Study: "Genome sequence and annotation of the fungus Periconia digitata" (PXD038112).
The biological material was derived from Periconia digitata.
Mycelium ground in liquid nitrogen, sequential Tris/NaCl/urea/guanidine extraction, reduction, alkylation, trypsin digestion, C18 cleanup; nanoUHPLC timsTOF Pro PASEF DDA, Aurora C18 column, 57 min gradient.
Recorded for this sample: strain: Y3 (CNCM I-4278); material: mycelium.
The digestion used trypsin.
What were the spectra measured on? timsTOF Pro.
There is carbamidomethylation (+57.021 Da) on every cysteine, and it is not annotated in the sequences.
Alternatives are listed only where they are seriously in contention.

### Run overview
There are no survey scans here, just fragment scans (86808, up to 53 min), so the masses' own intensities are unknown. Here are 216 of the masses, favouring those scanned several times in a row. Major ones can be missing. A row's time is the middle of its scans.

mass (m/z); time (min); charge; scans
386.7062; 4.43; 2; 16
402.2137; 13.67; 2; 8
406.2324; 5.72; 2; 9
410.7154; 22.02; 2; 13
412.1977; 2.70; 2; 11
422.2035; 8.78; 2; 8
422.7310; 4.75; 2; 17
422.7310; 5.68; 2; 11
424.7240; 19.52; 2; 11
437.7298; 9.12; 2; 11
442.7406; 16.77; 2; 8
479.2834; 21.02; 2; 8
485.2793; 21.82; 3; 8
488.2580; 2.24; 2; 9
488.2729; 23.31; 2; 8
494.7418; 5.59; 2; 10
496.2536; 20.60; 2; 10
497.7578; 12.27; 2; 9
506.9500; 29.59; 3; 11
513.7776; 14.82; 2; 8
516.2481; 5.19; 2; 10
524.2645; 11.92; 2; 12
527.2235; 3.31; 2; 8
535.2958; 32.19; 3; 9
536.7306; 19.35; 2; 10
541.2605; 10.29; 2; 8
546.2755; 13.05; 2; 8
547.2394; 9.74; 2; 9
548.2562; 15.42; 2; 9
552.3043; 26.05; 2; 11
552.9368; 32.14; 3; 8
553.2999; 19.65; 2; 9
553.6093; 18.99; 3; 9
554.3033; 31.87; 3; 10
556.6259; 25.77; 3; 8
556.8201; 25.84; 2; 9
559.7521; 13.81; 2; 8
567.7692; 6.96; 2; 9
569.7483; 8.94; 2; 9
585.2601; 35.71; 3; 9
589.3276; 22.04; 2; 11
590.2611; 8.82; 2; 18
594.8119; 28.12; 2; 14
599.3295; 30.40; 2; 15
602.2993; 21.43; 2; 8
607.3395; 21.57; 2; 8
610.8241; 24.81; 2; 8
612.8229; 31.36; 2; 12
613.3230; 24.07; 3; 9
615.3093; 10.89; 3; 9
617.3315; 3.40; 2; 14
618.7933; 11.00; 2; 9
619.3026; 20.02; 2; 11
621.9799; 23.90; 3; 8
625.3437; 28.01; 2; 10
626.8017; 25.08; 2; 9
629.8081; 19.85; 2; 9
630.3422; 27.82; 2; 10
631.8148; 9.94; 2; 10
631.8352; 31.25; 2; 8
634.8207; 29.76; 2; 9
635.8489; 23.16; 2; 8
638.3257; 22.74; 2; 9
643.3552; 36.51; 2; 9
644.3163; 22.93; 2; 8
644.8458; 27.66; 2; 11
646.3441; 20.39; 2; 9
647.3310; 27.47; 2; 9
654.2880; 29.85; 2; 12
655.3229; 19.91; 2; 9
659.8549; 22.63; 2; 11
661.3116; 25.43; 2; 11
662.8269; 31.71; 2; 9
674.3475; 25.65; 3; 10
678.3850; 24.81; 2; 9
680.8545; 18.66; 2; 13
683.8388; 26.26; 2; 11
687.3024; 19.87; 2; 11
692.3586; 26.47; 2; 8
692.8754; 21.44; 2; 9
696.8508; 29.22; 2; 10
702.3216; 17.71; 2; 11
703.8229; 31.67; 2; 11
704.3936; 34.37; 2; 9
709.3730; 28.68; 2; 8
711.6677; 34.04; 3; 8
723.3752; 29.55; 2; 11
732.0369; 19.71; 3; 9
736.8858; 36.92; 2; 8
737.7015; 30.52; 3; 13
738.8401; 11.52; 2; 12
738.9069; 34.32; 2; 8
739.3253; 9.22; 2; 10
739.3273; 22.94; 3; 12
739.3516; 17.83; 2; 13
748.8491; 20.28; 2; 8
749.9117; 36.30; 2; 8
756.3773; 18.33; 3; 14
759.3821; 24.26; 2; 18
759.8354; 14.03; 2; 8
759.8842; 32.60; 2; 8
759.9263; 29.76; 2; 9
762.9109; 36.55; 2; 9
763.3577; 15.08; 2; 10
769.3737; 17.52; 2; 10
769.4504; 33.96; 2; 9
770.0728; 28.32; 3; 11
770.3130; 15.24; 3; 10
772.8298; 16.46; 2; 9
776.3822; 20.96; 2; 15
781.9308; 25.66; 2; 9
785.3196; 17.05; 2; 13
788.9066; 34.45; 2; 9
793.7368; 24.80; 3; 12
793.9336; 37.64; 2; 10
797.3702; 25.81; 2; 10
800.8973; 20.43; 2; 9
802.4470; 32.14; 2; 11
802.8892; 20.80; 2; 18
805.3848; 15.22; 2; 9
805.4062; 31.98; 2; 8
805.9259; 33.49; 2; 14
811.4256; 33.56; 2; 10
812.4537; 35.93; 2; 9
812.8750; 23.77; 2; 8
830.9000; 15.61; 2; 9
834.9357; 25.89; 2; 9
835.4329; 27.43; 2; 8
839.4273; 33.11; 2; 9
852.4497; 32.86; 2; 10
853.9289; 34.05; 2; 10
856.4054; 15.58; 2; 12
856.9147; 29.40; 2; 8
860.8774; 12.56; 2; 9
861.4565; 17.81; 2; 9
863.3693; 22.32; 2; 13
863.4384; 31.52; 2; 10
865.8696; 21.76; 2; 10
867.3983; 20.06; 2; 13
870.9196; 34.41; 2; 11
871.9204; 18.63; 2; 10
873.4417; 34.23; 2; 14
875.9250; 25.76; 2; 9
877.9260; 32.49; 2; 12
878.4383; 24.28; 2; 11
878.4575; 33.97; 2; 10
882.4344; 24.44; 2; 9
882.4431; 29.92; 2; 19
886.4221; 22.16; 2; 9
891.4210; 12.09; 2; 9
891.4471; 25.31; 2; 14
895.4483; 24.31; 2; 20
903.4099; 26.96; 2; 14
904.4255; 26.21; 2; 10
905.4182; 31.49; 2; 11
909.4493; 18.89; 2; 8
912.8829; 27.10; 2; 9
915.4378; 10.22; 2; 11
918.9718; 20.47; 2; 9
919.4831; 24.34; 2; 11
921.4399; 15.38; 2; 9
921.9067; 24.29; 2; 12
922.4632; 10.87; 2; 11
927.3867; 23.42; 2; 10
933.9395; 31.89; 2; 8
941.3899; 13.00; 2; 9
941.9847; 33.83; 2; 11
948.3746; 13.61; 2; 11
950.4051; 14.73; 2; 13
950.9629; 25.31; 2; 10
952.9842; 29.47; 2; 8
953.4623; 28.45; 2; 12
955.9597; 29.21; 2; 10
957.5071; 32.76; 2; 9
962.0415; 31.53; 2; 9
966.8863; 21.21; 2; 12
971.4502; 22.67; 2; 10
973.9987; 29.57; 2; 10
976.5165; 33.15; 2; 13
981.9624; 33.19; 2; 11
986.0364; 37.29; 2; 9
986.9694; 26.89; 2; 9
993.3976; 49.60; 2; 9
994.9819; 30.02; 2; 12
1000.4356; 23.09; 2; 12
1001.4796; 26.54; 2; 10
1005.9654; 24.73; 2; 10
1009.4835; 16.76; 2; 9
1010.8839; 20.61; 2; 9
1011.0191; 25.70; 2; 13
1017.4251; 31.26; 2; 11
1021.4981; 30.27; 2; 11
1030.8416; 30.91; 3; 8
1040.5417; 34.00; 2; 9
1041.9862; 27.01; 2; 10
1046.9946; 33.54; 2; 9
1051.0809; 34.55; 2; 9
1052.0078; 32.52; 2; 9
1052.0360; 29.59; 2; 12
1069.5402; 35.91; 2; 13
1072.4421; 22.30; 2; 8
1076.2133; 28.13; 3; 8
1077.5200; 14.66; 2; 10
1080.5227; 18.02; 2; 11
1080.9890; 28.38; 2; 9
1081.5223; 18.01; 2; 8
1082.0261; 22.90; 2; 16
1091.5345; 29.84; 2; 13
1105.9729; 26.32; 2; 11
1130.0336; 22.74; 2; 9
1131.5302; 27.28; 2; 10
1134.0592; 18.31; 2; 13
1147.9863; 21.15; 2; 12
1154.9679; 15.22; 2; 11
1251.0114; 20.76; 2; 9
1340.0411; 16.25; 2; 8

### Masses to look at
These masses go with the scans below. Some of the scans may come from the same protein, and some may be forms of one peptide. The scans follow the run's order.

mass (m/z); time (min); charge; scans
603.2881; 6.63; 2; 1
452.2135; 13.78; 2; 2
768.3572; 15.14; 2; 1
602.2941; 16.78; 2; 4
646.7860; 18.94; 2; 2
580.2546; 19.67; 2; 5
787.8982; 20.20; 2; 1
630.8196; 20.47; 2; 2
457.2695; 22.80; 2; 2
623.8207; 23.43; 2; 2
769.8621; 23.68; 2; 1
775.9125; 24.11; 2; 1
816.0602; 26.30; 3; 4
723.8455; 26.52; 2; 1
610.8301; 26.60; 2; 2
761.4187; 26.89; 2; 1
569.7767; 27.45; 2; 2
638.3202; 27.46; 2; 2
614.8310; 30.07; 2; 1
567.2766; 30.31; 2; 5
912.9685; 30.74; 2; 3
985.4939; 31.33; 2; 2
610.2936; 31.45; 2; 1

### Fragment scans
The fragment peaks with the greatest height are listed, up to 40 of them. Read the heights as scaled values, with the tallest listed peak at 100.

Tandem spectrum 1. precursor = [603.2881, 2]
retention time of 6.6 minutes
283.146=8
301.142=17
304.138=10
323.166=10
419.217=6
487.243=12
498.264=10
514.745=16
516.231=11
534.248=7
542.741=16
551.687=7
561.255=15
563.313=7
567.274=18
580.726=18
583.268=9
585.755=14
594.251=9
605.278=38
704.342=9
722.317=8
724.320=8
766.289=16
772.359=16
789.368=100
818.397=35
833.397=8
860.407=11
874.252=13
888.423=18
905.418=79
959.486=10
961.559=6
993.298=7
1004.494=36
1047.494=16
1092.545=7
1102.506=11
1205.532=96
What it could be: {"NSVSNVADTNGK": "confident"}
Peak annotations: y9 at 905.418 | y6 at 605.278 | y10 at 1004.494 | y8 at 818.397 | b9 at 888.423 | y5-H2O at 516.231 | a9 at 860.407 | b6-H2O at 583.268 | y7 at 704.342 | y5 at 534.248 | y4 at 419.217

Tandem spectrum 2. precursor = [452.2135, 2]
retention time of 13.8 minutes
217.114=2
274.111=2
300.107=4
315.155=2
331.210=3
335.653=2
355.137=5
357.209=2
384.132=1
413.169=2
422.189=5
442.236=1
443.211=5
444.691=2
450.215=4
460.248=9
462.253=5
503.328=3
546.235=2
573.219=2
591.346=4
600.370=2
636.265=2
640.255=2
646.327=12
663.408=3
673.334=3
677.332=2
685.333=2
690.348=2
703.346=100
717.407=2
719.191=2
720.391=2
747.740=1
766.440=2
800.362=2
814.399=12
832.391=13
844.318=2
What it could be: {"AEGWEGVR": "confident"}
Peak annotations: y6 at 703.346 | y7 at 832.391 | y5 at 646.327 | y4 at 460.248 | p-H2O(2+) at 443.211 | y3 at 331.210 | y5-NH3(2+) at 315.155 | b5 at 573.219 | y6-H2O at 685.333 | y4-H2O at 442.236

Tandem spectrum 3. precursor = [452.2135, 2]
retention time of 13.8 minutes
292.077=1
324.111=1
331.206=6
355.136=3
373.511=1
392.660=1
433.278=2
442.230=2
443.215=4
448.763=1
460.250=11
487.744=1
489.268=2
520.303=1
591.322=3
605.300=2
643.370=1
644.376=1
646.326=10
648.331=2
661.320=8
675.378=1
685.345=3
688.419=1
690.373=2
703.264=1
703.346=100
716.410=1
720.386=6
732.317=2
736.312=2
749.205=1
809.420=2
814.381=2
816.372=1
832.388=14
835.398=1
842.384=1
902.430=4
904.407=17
The same precursor as scan 2 and at about the same time. Recurring here: scan 2's y3, y4, y5, y6 and y7.
What it could be: {"AEGWEGVR": "confident"}
Peak annotations: y6 at 703.346 | y7 at 832.388 | y4 at 460.250 | y5 at 646.326 | y3 at 331.206 | p-H2O(2+) at 443.215 | y7-H2O at 814.381

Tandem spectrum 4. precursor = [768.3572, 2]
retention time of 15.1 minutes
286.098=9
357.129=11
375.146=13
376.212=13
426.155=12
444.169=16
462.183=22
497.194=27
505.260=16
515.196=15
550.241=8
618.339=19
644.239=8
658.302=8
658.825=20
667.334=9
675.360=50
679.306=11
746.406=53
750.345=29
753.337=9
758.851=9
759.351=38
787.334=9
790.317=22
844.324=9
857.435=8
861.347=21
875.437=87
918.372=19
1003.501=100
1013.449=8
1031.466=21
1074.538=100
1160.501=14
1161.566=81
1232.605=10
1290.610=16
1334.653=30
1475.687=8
What it could be: {"DSTASAQEAGIEAASK": "confident"}
Peak annotations: y10 at 1003.501 | y11 at 1074.538 | y9 at 875.437 | y12 at 1161.566 | y8 at 746.406 | y7 at 675.360 | p-H2O(2+) at 759.351 | b5 at 462.183 | b8 at 790.317 | b9 at 861.347 | b11 at 1031.466 | y14-NH3(2+) at 658.825 | b10 at 918.372 | y6 at 618.339 | b5-H2O at 444.169 | y5 at 505.260 | b12 at 1160.501 | y4 at 376.212 | b4 at 375.146 | y13 at 1232.605 | b9-NH3 at 844.324 | y14(2+) at 667.334 | b3-H2O at 286.098 | b11-H2O at 1013.449 | y9-H2O at 857.435 | b7-NH3 at 644.239

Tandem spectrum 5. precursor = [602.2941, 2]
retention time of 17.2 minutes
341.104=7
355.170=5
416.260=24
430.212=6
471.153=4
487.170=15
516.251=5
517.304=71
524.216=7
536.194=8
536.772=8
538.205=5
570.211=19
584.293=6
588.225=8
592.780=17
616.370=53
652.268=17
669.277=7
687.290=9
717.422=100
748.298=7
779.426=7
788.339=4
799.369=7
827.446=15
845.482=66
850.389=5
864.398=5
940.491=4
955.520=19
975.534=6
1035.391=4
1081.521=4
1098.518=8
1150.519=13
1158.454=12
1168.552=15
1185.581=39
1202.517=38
What it could be: {"DDQQTVTGALR": "confident"}
Peak annotations: y7 at 717.422 | y5 at 517.304 | y8 at 845.482 | y6 at 616.370 | y4 at 416.260 | b5-H2O at 570.211 | y9-H2O at 955.520 | b4 at 487.170 | b6 at 687.290 | b5 at 588.225 | b3-H2O at 341.104 | b6-H2O at 669.277 | b7 at 788.339

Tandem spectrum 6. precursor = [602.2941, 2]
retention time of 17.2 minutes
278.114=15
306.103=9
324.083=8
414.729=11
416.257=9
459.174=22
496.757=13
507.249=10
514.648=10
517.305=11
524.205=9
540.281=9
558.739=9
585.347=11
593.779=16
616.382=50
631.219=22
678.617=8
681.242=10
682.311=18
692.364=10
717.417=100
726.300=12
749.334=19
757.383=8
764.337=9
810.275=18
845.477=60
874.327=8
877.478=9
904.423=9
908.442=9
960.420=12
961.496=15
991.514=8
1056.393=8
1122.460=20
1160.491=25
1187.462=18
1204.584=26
Same precursor as scan 5 and at about the same time. Recurring here: that scan's y4, y5, y6, y7 and y8.
What it could be: {"DDQQTVTGALR": "confident"}
Peak annotations: y7 at 717.417 | y8 at 845.477 | y6 at 616.382 | p-NH3(2+) at 593.779 | y5 at 517.305 | y8-NH3(2+) at 414.729 | y4 at 416.257

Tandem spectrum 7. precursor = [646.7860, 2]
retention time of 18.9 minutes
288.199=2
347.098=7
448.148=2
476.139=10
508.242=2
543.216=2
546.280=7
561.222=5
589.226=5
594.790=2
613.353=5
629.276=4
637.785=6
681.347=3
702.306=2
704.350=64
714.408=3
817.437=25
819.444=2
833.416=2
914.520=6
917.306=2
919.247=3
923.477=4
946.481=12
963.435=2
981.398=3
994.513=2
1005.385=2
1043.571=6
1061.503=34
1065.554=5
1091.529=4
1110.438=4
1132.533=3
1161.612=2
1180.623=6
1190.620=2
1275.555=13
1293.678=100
What it could be: {"CADELGTEELR": "confident"}
Peak annotations: y6 at 704.350 | y9 at 1061.503 | y7 at 817.437 | y8 at 946.481 | b4 at 476.139 | y4 at 546.280 | b3 at 347.098 | p-H2O(2+) at 637.785 | b5 at 589.226 | y10 at 1132.533 | a4 at 448.148 | b9 at 1005.385 | y2 at 288.199

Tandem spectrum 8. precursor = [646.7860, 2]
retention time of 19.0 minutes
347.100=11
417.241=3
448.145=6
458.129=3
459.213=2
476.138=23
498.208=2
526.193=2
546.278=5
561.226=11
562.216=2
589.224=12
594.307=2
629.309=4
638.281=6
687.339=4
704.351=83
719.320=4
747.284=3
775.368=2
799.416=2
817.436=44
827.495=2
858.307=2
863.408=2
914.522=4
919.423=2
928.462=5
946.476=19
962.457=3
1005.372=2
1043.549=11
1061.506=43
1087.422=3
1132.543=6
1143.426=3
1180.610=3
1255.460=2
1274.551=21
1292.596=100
Same precursor as scan 7 and at about the same time. Shared peaks include that scan's b5, b9, y4, y6, y7, y8, y9 and y10.
What it could be: {"CADELGTEELR": "confident"}
Peak annotations: y6 at 704.351 | y7 at 817.436 | y9 at 1061.506 | b4 at 476.138 | y8 at 946.476 | b5 at 589.224 | b3 at 347.100 | a5 at 561.226 | a4 at 448.145 | y10 at 1132.543 | p-NH3(2+) at 638.281 | y4 at 546.278 | y8-H2O at 928.462 | y5-H2O at 629.309 | y3 at 417.241 | b7 at 747.284 | b4-H2O at 458.129 | y7-H2O at 799.416 | b9 at 1005.372

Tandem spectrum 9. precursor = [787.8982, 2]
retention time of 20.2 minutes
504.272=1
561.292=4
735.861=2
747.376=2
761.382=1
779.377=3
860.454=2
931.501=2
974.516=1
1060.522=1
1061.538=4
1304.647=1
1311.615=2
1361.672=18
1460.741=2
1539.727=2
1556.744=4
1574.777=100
What it could be: {"NVGGSVSNLWGGGDKK": "confident"}
Peak annotations: p at 1574.777 | y14 at 1361.672 | y6 at 561.292 | y10 at 1061.538 | p-NH3(2+) at 779.377 | y7 at 747.376 | y15 at 1460.741 | y8 at 860.454 | y13 at 1304.647 | y9 at 974.516 | y5 at 504.272

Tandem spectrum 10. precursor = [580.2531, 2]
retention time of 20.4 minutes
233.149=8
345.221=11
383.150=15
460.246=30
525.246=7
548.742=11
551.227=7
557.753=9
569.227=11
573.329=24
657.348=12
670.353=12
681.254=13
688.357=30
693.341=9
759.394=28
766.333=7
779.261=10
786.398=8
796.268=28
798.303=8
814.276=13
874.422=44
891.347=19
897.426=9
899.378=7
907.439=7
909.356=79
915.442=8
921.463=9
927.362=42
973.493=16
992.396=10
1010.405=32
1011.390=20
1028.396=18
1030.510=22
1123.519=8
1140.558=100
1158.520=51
What it could be: no confident match

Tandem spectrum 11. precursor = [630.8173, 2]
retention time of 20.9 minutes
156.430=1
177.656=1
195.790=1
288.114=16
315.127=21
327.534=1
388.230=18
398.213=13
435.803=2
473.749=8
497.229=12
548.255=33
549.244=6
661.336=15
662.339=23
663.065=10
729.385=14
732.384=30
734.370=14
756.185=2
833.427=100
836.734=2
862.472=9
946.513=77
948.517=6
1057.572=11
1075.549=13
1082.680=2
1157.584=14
What it could be: {"NAEITAICAAAR": "confident"}
Peak annotations: y8 at 833.427 | y9 at 946.513 | y5 at 548.255 | y7 at 732.384 | b3 at 315.127 | y4 at 388.230 | y6 at 661.336 | y10 at 1075.549 | y9(2+) at 473.749

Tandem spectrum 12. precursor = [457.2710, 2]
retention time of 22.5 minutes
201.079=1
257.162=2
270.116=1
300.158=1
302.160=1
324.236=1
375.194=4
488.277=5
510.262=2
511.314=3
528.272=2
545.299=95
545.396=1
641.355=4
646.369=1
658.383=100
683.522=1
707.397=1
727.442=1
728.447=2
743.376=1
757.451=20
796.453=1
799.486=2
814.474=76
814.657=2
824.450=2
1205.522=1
What it could be: {"VGVIGLAER": "confident"}
Peak annotations: y6 at 658.383 | y5 at 545.299 | y8 at 814.474 | y7 at 757.451 | y4 at 488.277 | y3 at 375.194 | y6-NH3 at 641.355 | y5-NH3 at 528.272 | y8-H2O at 796.453

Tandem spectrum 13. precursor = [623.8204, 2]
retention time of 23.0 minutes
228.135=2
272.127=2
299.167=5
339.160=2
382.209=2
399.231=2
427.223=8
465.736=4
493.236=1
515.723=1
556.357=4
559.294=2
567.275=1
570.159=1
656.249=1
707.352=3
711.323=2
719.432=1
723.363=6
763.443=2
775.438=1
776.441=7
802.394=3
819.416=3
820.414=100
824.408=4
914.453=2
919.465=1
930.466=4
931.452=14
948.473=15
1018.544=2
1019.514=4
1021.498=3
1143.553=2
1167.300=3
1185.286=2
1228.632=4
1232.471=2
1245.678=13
What it could be: {"GGLAQPVGDAFSK": "probable"}
Peak annotations: y8 at 820.414 | y9 at 948.473 | y9-NH3 at 931.452 | b5 at 427.223 | y7 at 723.363 | b4 at 299.167 | y10 at 1019.514 | y9-H2O at 930.466 | y9-H2O(2+) at 465.736 | y8-H2O at 802.394 | b3 at 228.135 | a5 at 399.231 | int(QPVG) at 382.209 | y5 at 567.275

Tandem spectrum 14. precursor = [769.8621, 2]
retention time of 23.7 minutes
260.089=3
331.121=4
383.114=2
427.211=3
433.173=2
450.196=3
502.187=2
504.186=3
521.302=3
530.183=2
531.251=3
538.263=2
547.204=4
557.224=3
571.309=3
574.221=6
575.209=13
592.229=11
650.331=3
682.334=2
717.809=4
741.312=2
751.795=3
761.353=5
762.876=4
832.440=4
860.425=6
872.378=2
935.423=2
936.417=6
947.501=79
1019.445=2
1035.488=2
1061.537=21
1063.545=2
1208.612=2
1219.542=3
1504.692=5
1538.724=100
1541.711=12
What it could be: {"SGDAFNPSLESSVTK": "probable"}
Peak annotations: p at 1538.724 | y9 at 947.501 | y10 at 1061.537 | b6-NH3 at 575.209 | b6 at 592.229 | b6-H2O at 574.221 | p-NH3(2+) at 761.353 | y8-H2O at 832.440 | b4 at 331.121 | y6 at 650.331 | b3 at 260.089 | y5 at 521.302 | b9-NH3 at 872.378 | y11 at 1208.612

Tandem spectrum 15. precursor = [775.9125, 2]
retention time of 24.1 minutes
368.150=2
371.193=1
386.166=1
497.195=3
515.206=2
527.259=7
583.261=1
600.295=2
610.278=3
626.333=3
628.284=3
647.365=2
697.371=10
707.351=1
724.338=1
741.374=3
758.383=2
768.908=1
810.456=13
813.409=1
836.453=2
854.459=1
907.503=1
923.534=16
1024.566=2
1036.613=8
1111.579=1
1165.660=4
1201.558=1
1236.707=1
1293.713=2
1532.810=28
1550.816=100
What it could be: {"EQGAEIIIAVSHQR": "confident"}
Peak annotations: p at 1550.816 | y8 at 923.534 | y7 at 810.456 | y6 at 697.371 | y9 at 1036.613 | y4 at 527.259 | y10 at 1165.660 | b6 at 628.284 | b6-H2O at 610.278 | y5 at 626.333 | b7 at 741.374 | b5-H2O at 497.195 | b8-H2O at 836.453 | y12(2+) at 647.365 | a6 at 600.295 | b4-H2O at 368.150 | b5 at 515.206 | b10 at 1024.566 | y12 at 1293.713 | y11 at 1236.707 | b4 at 386.166 | b8 at 854.459 | int(GAEI) at 371.193 | b9-H2O at 907.503 | b7-NH3 at 724.338 | b11 at 1111.579

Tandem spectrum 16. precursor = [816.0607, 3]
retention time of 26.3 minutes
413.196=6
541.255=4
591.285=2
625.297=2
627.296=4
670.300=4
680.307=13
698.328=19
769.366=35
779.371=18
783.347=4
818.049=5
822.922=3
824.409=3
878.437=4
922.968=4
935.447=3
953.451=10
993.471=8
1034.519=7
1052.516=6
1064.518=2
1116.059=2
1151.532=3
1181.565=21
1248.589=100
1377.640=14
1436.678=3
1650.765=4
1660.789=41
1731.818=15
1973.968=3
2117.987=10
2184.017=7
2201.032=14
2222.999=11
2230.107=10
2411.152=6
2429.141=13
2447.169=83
What it could be: unassigned

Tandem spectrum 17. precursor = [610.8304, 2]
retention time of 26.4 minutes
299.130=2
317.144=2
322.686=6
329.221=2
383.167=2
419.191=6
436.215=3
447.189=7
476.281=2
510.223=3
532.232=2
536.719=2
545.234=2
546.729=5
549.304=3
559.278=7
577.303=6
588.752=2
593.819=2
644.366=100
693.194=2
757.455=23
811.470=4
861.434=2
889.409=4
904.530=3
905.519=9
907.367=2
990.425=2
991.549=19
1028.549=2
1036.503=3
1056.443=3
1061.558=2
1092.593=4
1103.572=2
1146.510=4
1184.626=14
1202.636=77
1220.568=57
What it could be: {"QTSFLPASTIR": "confident"}
Peak annotations: y6 at 644.366 | y7 at 757.455 | y9 at 991.549 | b5-H2O at 559.278 | b4-NH3 at 447.189 | y6(2+) at 322.686 | b5 at 577.303 | y10 at 1092.593 | a5 at 549.304 | y8 at 904.530 | b3 at 317.144 | y4 at 476.281 | b10-H2O at 1028.549 | b3-H2O at 299.130

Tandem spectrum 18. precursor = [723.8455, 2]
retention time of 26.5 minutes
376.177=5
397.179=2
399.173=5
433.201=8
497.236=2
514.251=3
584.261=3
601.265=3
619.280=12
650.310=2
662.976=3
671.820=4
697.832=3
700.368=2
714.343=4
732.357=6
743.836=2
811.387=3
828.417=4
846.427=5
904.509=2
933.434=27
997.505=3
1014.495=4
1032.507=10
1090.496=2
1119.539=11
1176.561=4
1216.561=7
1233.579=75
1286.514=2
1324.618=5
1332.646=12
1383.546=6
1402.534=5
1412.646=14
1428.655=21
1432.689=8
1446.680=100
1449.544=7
Against scan 9, this peptide measures about 128.11 Da lighter. Shifted by that mass: that scan's y5 to 376.177 (y4 here), y7 to 619.280 (y6 here), y8 to 732.357 (y7 here), y10 to 933.434 (y9 here), y13 to 1176.561 (y12 here).
What it could be: {"NVGGSVSNLWGGGDK": "confident"}
Peak annotations: p at 1446.680 | y13 at 1233.579 | y9 at 933.434 | y14 at 1332.646 | y6 at 619.280 | y11 at 1119.539 | y10 at 1032.507 | y5 at 433.201 | y13-NH3 at 1216.561 | y7 at 732.357 | y4 at 376.177 | b10 at 1014.495 | b9 at 828.417 | y12 at 1176.561 | y6-H2O at 601.265 | b9-NH3 at 811.387 | b7-NH3 at 584.261 | b5-H2O at 397.179 | b6-NH3 at 497.236

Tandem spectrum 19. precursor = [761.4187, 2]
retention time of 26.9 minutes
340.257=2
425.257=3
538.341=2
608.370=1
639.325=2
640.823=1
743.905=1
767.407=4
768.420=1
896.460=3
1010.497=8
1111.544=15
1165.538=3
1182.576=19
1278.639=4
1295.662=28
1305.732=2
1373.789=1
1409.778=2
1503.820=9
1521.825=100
What it could be: {"LIIATNENDILHR": "confident"}
Peak annotations: p at 1521.825 | y11 at 1295.662 | y10 at 1182.576 | y9 at 1111.544 | y8 at 1010.497 | y11-NH3 at 1278.639 | y6 at 767.407 | y7 at 896.460 | y3 at 425.257 | y10-NH3 at 1165.538 | y11-H2O(2+) at 639.325 | y4 at 538.341 | b3 at 340.257 | b6-H2O at 608.370

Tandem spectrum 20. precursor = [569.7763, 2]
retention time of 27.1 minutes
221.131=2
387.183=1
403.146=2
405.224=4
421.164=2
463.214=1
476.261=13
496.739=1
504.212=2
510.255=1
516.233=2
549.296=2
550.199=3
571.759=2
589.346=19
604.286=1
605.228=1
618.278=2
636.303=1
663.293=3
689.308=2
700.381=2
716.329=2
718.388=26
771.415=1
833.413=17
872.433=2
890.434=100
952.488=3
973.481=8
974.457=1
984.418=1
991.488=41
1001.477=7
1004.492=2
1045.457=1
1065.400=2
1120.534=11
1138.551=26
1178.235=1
What it could be: {"FTGDELAMVR": "confident"}
Peak annotations: y8 at 890.434 | y9 at 991.488 | y6 at 718.388 | p at 1138.551 | y5 at 589.346 | y7 at 833.413 | y4 at 476.261 | y9-H2O at 973.481 | y3 at 405.224 | b6 at 663.293 | y8-H2O at 872.433 | b4 at 421.164 | y6-H2O at 700.381 | int(TGDE) at 403.146 | y9-NH3 at 974.457

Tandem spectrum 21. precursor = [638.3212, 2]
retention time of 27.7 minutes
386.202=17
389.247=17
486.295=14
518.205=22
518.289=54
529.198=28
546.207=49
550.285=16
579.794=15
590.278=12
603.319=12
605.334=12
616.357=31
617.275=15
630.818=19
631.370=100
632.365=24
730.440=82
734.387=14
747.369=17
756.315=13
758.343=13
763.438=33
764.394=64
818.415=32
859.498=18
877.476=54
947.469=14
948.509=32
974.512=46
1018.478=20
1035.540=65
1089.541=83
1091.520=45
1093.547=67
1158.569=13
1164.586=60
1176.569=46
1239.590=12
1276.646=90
What it could be: {"VSDDEVLETIR": "confident"}
Peak annotations: y5 at 631.370 | y9 at 1089.541 | y6 at 730.440 | y4 at 518.289 | b5 at 546.207 | y8 at 974.512 | y10 at 1176.569 | a5 at 518.205 | y7 at 859.498 | y3 at 389.247 | y10-H2O(2+) at 579.794 | y10-H2O at 1158.569 | b7 at 758.343

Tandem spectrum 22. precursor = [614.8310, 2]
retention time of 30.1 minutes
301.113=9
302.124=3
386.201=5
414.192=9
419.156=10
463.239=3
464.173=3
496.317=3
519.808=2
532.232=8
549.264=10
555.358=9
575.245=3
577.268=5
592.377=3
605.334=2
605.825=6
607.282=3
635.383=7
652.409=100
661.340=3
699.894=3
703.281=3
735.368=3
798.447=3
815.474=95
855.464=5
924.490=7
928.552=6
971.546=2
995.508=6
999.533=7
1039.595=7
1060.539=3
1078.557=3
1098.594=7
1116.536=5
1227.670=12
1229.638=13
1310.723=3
What it could be: {"GDQIYPPGLLR": "probable"}
Peak annotations: y6 at 652.409 | y7 at 815.474 | b3 at 301.113 | y5 at 555.358 | b4 at 414.192 | y6-NH3 at 635.383 | y9-NH3 at 1039.595 | y8 at 928.552 | p-H2O(2+) at 605.825 | a4 at 386.201 | y7-NH3 at 798.447

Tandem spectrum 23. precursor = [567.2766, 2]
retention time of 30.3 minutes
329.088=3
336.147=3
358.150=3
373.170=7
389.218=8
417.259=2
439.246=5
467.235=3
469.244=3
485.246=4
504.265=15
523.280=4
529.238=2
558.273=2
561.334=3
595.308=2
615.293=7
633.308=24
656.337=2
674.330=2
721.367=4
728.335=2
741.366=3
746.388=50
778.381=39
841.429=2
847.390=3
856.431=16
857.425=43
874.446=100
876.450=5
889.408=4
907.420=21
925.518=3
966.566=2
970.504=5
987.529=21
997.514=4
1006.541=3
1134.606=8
What it could be: {"[Acetyl]-ALEGCVSSLR": "probable"}
Peak annotations: y7 at 778.381 | y8 at 907.420 | y6 at 721.367 | y8-H2O at 889.408 | y5 at 561.334 | p-H2O(2+) at 558.273

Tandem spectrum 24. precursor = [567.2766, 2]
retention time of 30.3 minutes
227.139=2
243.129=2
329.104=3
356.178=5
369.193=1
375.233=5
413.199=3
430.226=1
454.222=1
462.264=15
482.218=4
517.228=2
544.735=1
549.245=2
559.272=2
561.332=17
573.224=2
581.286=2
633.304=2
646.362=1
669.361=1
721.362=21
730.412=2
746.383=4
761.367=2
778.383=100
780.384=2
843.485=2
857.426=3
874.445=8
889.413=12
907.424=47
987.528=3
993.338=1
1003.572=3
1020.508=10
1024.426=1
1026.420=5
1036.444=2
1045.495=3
Same precursor as scan 23 and at about the same time. The peaks in common include scan 23's y5, y6, y7 and y8.
What it could be: {"[Acetyl]-ALEGCVSSLR": "confident"}
Peak annotations: y7 at 778.383 | y8 at 907.424 | y6 at 721.362 | y5 at 561.332 | y4 at 462.264 | y8-H2O at 889.413 | y9 at 1020.508 | b3 at 356.178 | y3 at 375.233 | b4 at 413.199 | b2 at 227.139

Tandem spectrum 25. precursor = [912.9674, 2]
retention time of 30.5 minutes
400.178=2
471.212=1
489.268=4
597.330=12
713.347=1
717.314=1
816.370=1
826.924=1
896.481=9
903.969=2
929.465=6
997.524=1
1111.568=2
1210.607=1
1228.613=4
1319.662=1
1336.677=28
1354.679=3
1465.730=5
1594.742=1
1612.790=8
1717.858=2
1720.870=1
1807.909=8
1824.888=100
What it could be: {"LVFEPQNTPTTPPDLR": "probable"}
Peak annotations: y12 at 1336.677 | y5 at 597.330 | y8 at 896.481 | y14 at 1612.790 | b8 at 929.465 | y13 at 1465.730 | b11 at 1228.613 | b4 at 489.268 | p-H2O(2+) at 903.969 | y10 at 1111.568 | y9 at 997.524 | b11-H2O at 1210.607 | y12-NH3 at 1319.662

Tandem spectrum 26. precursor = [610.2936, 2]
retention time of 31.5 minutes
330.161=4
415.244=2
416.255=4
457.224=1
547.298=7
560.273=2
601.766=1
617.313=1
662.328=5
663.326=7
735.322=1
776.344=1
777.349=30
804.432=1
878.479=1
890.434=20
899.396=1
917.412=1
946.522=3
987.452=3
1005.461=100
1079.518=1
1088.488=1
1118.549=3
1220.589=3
What it could be: {"TIDLDDMIQR": "confident"}
Peak annotations: y8 at 1005.461 | y6 at 777.349 | y7 at 890.434 | y4 at 547.298 | y5 at 662.328 | y3 at 416.255 | b3 at 330.161 | y9 at 1118.549 | y8-H2O at 987.452 | b8-H2O at 899.396 | int(IDLD) at 457.224 | b8 at 917.412

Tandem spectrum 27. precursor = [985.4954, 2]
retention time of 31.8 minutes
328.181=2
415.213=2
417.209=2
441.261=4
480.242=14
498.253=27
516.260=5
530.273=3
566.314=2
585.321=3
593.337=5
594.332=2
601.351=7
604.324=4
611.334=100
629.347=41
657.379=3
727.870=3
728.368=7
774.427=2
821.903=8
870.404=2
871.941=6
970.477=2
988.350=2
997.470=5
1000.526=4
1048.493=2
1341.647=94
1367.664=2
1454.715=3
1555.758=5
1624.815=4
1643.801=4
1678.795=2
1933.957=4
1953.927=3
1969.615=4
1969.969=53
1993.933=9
What it could be: {"DIVSTIPEDPEAVQTVEK": "probable"}
Peak annotations: b6-H2O at 611.334 | y12 at 1341.647 | p at 1969.969 | b6 at 629.347 | b5-H2O at 498.253 | y15(2+) at 821.903 | a6 at 601.351 | y14 at 1555.758 | b5 at 516.260 | y15-H2O at 1624.815 | y9 at 1000.526 | y5 at 604.324 | y13 at 1454.715 | y13(2+) at 727.870 | b3 at 328.181 | b9 at 970.477 | y7 at 774.427 | b4 at 415.213

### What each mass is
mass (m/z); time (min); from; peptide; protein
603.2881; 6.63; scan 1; NSVSNVADTNGK; Serine/threonine-protein phosphatase (A0A9W4UK85)
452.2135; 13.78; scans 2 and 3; AEGWEGVR; Threonine synthase (A0A9W4XDE9)
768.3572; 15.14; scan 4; DSTASAQEAGIEAASK; Serine/threonine-protein phosphatase (A0A9W4UK85)
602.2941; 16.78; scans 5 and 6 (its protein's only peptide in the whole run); DDQQTVTGALR; BSD domain-containing protein (A0A9W4U7W6) (rests on one peptide)
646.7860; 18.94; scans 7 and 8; CADELGTEELR; Uncharacterized protein (A0A9W4U7S3)
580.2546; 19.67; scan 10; unlabelled; -
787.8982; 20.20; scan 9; NVGGSVSNLWGGGDKK; Uncharacterized protein (A0A9W4UBB2)
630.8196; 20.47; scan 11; NAEITAICAAAR; Serine/threonine-protein phosphatase (A0A9W4UK85)
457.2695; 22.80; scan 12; VGVIGLAER; Uncharacterized protein (A0A9W4U7S3)
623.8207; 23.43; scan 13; GGLAQPVGDAFSK; Uncharacterized protein (A0A9W4UBB2)
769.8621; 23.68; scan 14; SGDAFNPSLESSVTK; Uncharacterized protein (A0A9W4U7S3)
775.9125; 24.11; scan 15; EQGAEIIIAVSHQR; Uncharacterized protein (A0A9W4U7S3)
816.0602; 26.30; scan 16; unlabelled; -
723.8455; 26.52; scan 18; NVGGSVSNLWGGGDK; Uncharacterized protein (A0A9W4UBB2)
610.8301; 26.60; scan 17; QTSFLPASTIR; Threonine synthase (A0A9W4XDE9)
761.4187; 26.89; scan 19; LIIATNENDILHR; Threonine synthase (A0A9W4XDE9)
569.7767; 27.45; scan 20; FTGDELAMVR; Uncharacterized protein (A0A9W4U7S3)
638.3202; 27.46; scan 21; VSDDEVLETIR; Threonine synthase (A0A9W4XDE9)
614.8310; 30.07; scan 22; GDQIYPPGLLR; Uncharacterized protein (A0A9W4U7S3)
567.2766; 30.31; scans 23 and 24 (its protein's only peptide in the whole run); [Acetyl]-ALEGCVSSLR; DASH complex subunit SPC19 (A0A9W4UGV2) (rests on one peptide)
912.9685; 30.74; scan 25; LVFEPQNTPTTPPDLR; Uncharacterized protein (A0A9W4U7S3)
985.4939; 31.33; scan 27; DIVSTIPEDPEAVQTVEK; Uncharacterized protein (A0A9W4U7S3)
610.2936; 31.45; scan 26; TIDLDDMIQR; Serine/threonine-protein phosphatase (A0A9W4UK85)

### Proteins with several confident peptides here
- Scans 1, 4, 11 and 26: 4 peptides of Serine/threonine-protein phosphatase (PDIGIT_LOCUS9960, A0A9W4UK85). These scans cover residues 62-73, 96-111, 203-212 and 230-241 of its 529 residues.
- Scans 2, 3, 17, 19 and 21: 4 peptides of Threonine synthase (PDIGIT_LOCUS797, A0A9W4XDE9). These scans cover residues 262-272, 299-311, 422-432 and 521-528 of its 547 residues.
- Scans 7, 8, 12, 14, 15, 20, 22, 25 and 27: 8 peptides of Uncharacterized protein (PDIGIT_LOCUS3637, A0A9W4U7S3). These scans cover residues 17-32, 80-94, 168-176, 207-220, 289-306, 366-376, 591-600 and 618-628 of its 649 residues.
- Scans 9, 13 and 18: 3 peptides of Uncharacterized protein (PDIGIT_LOCUS6112, A0A9W4UBB2). These scans cover residues 80-92 and 140-155 of its 155 residues.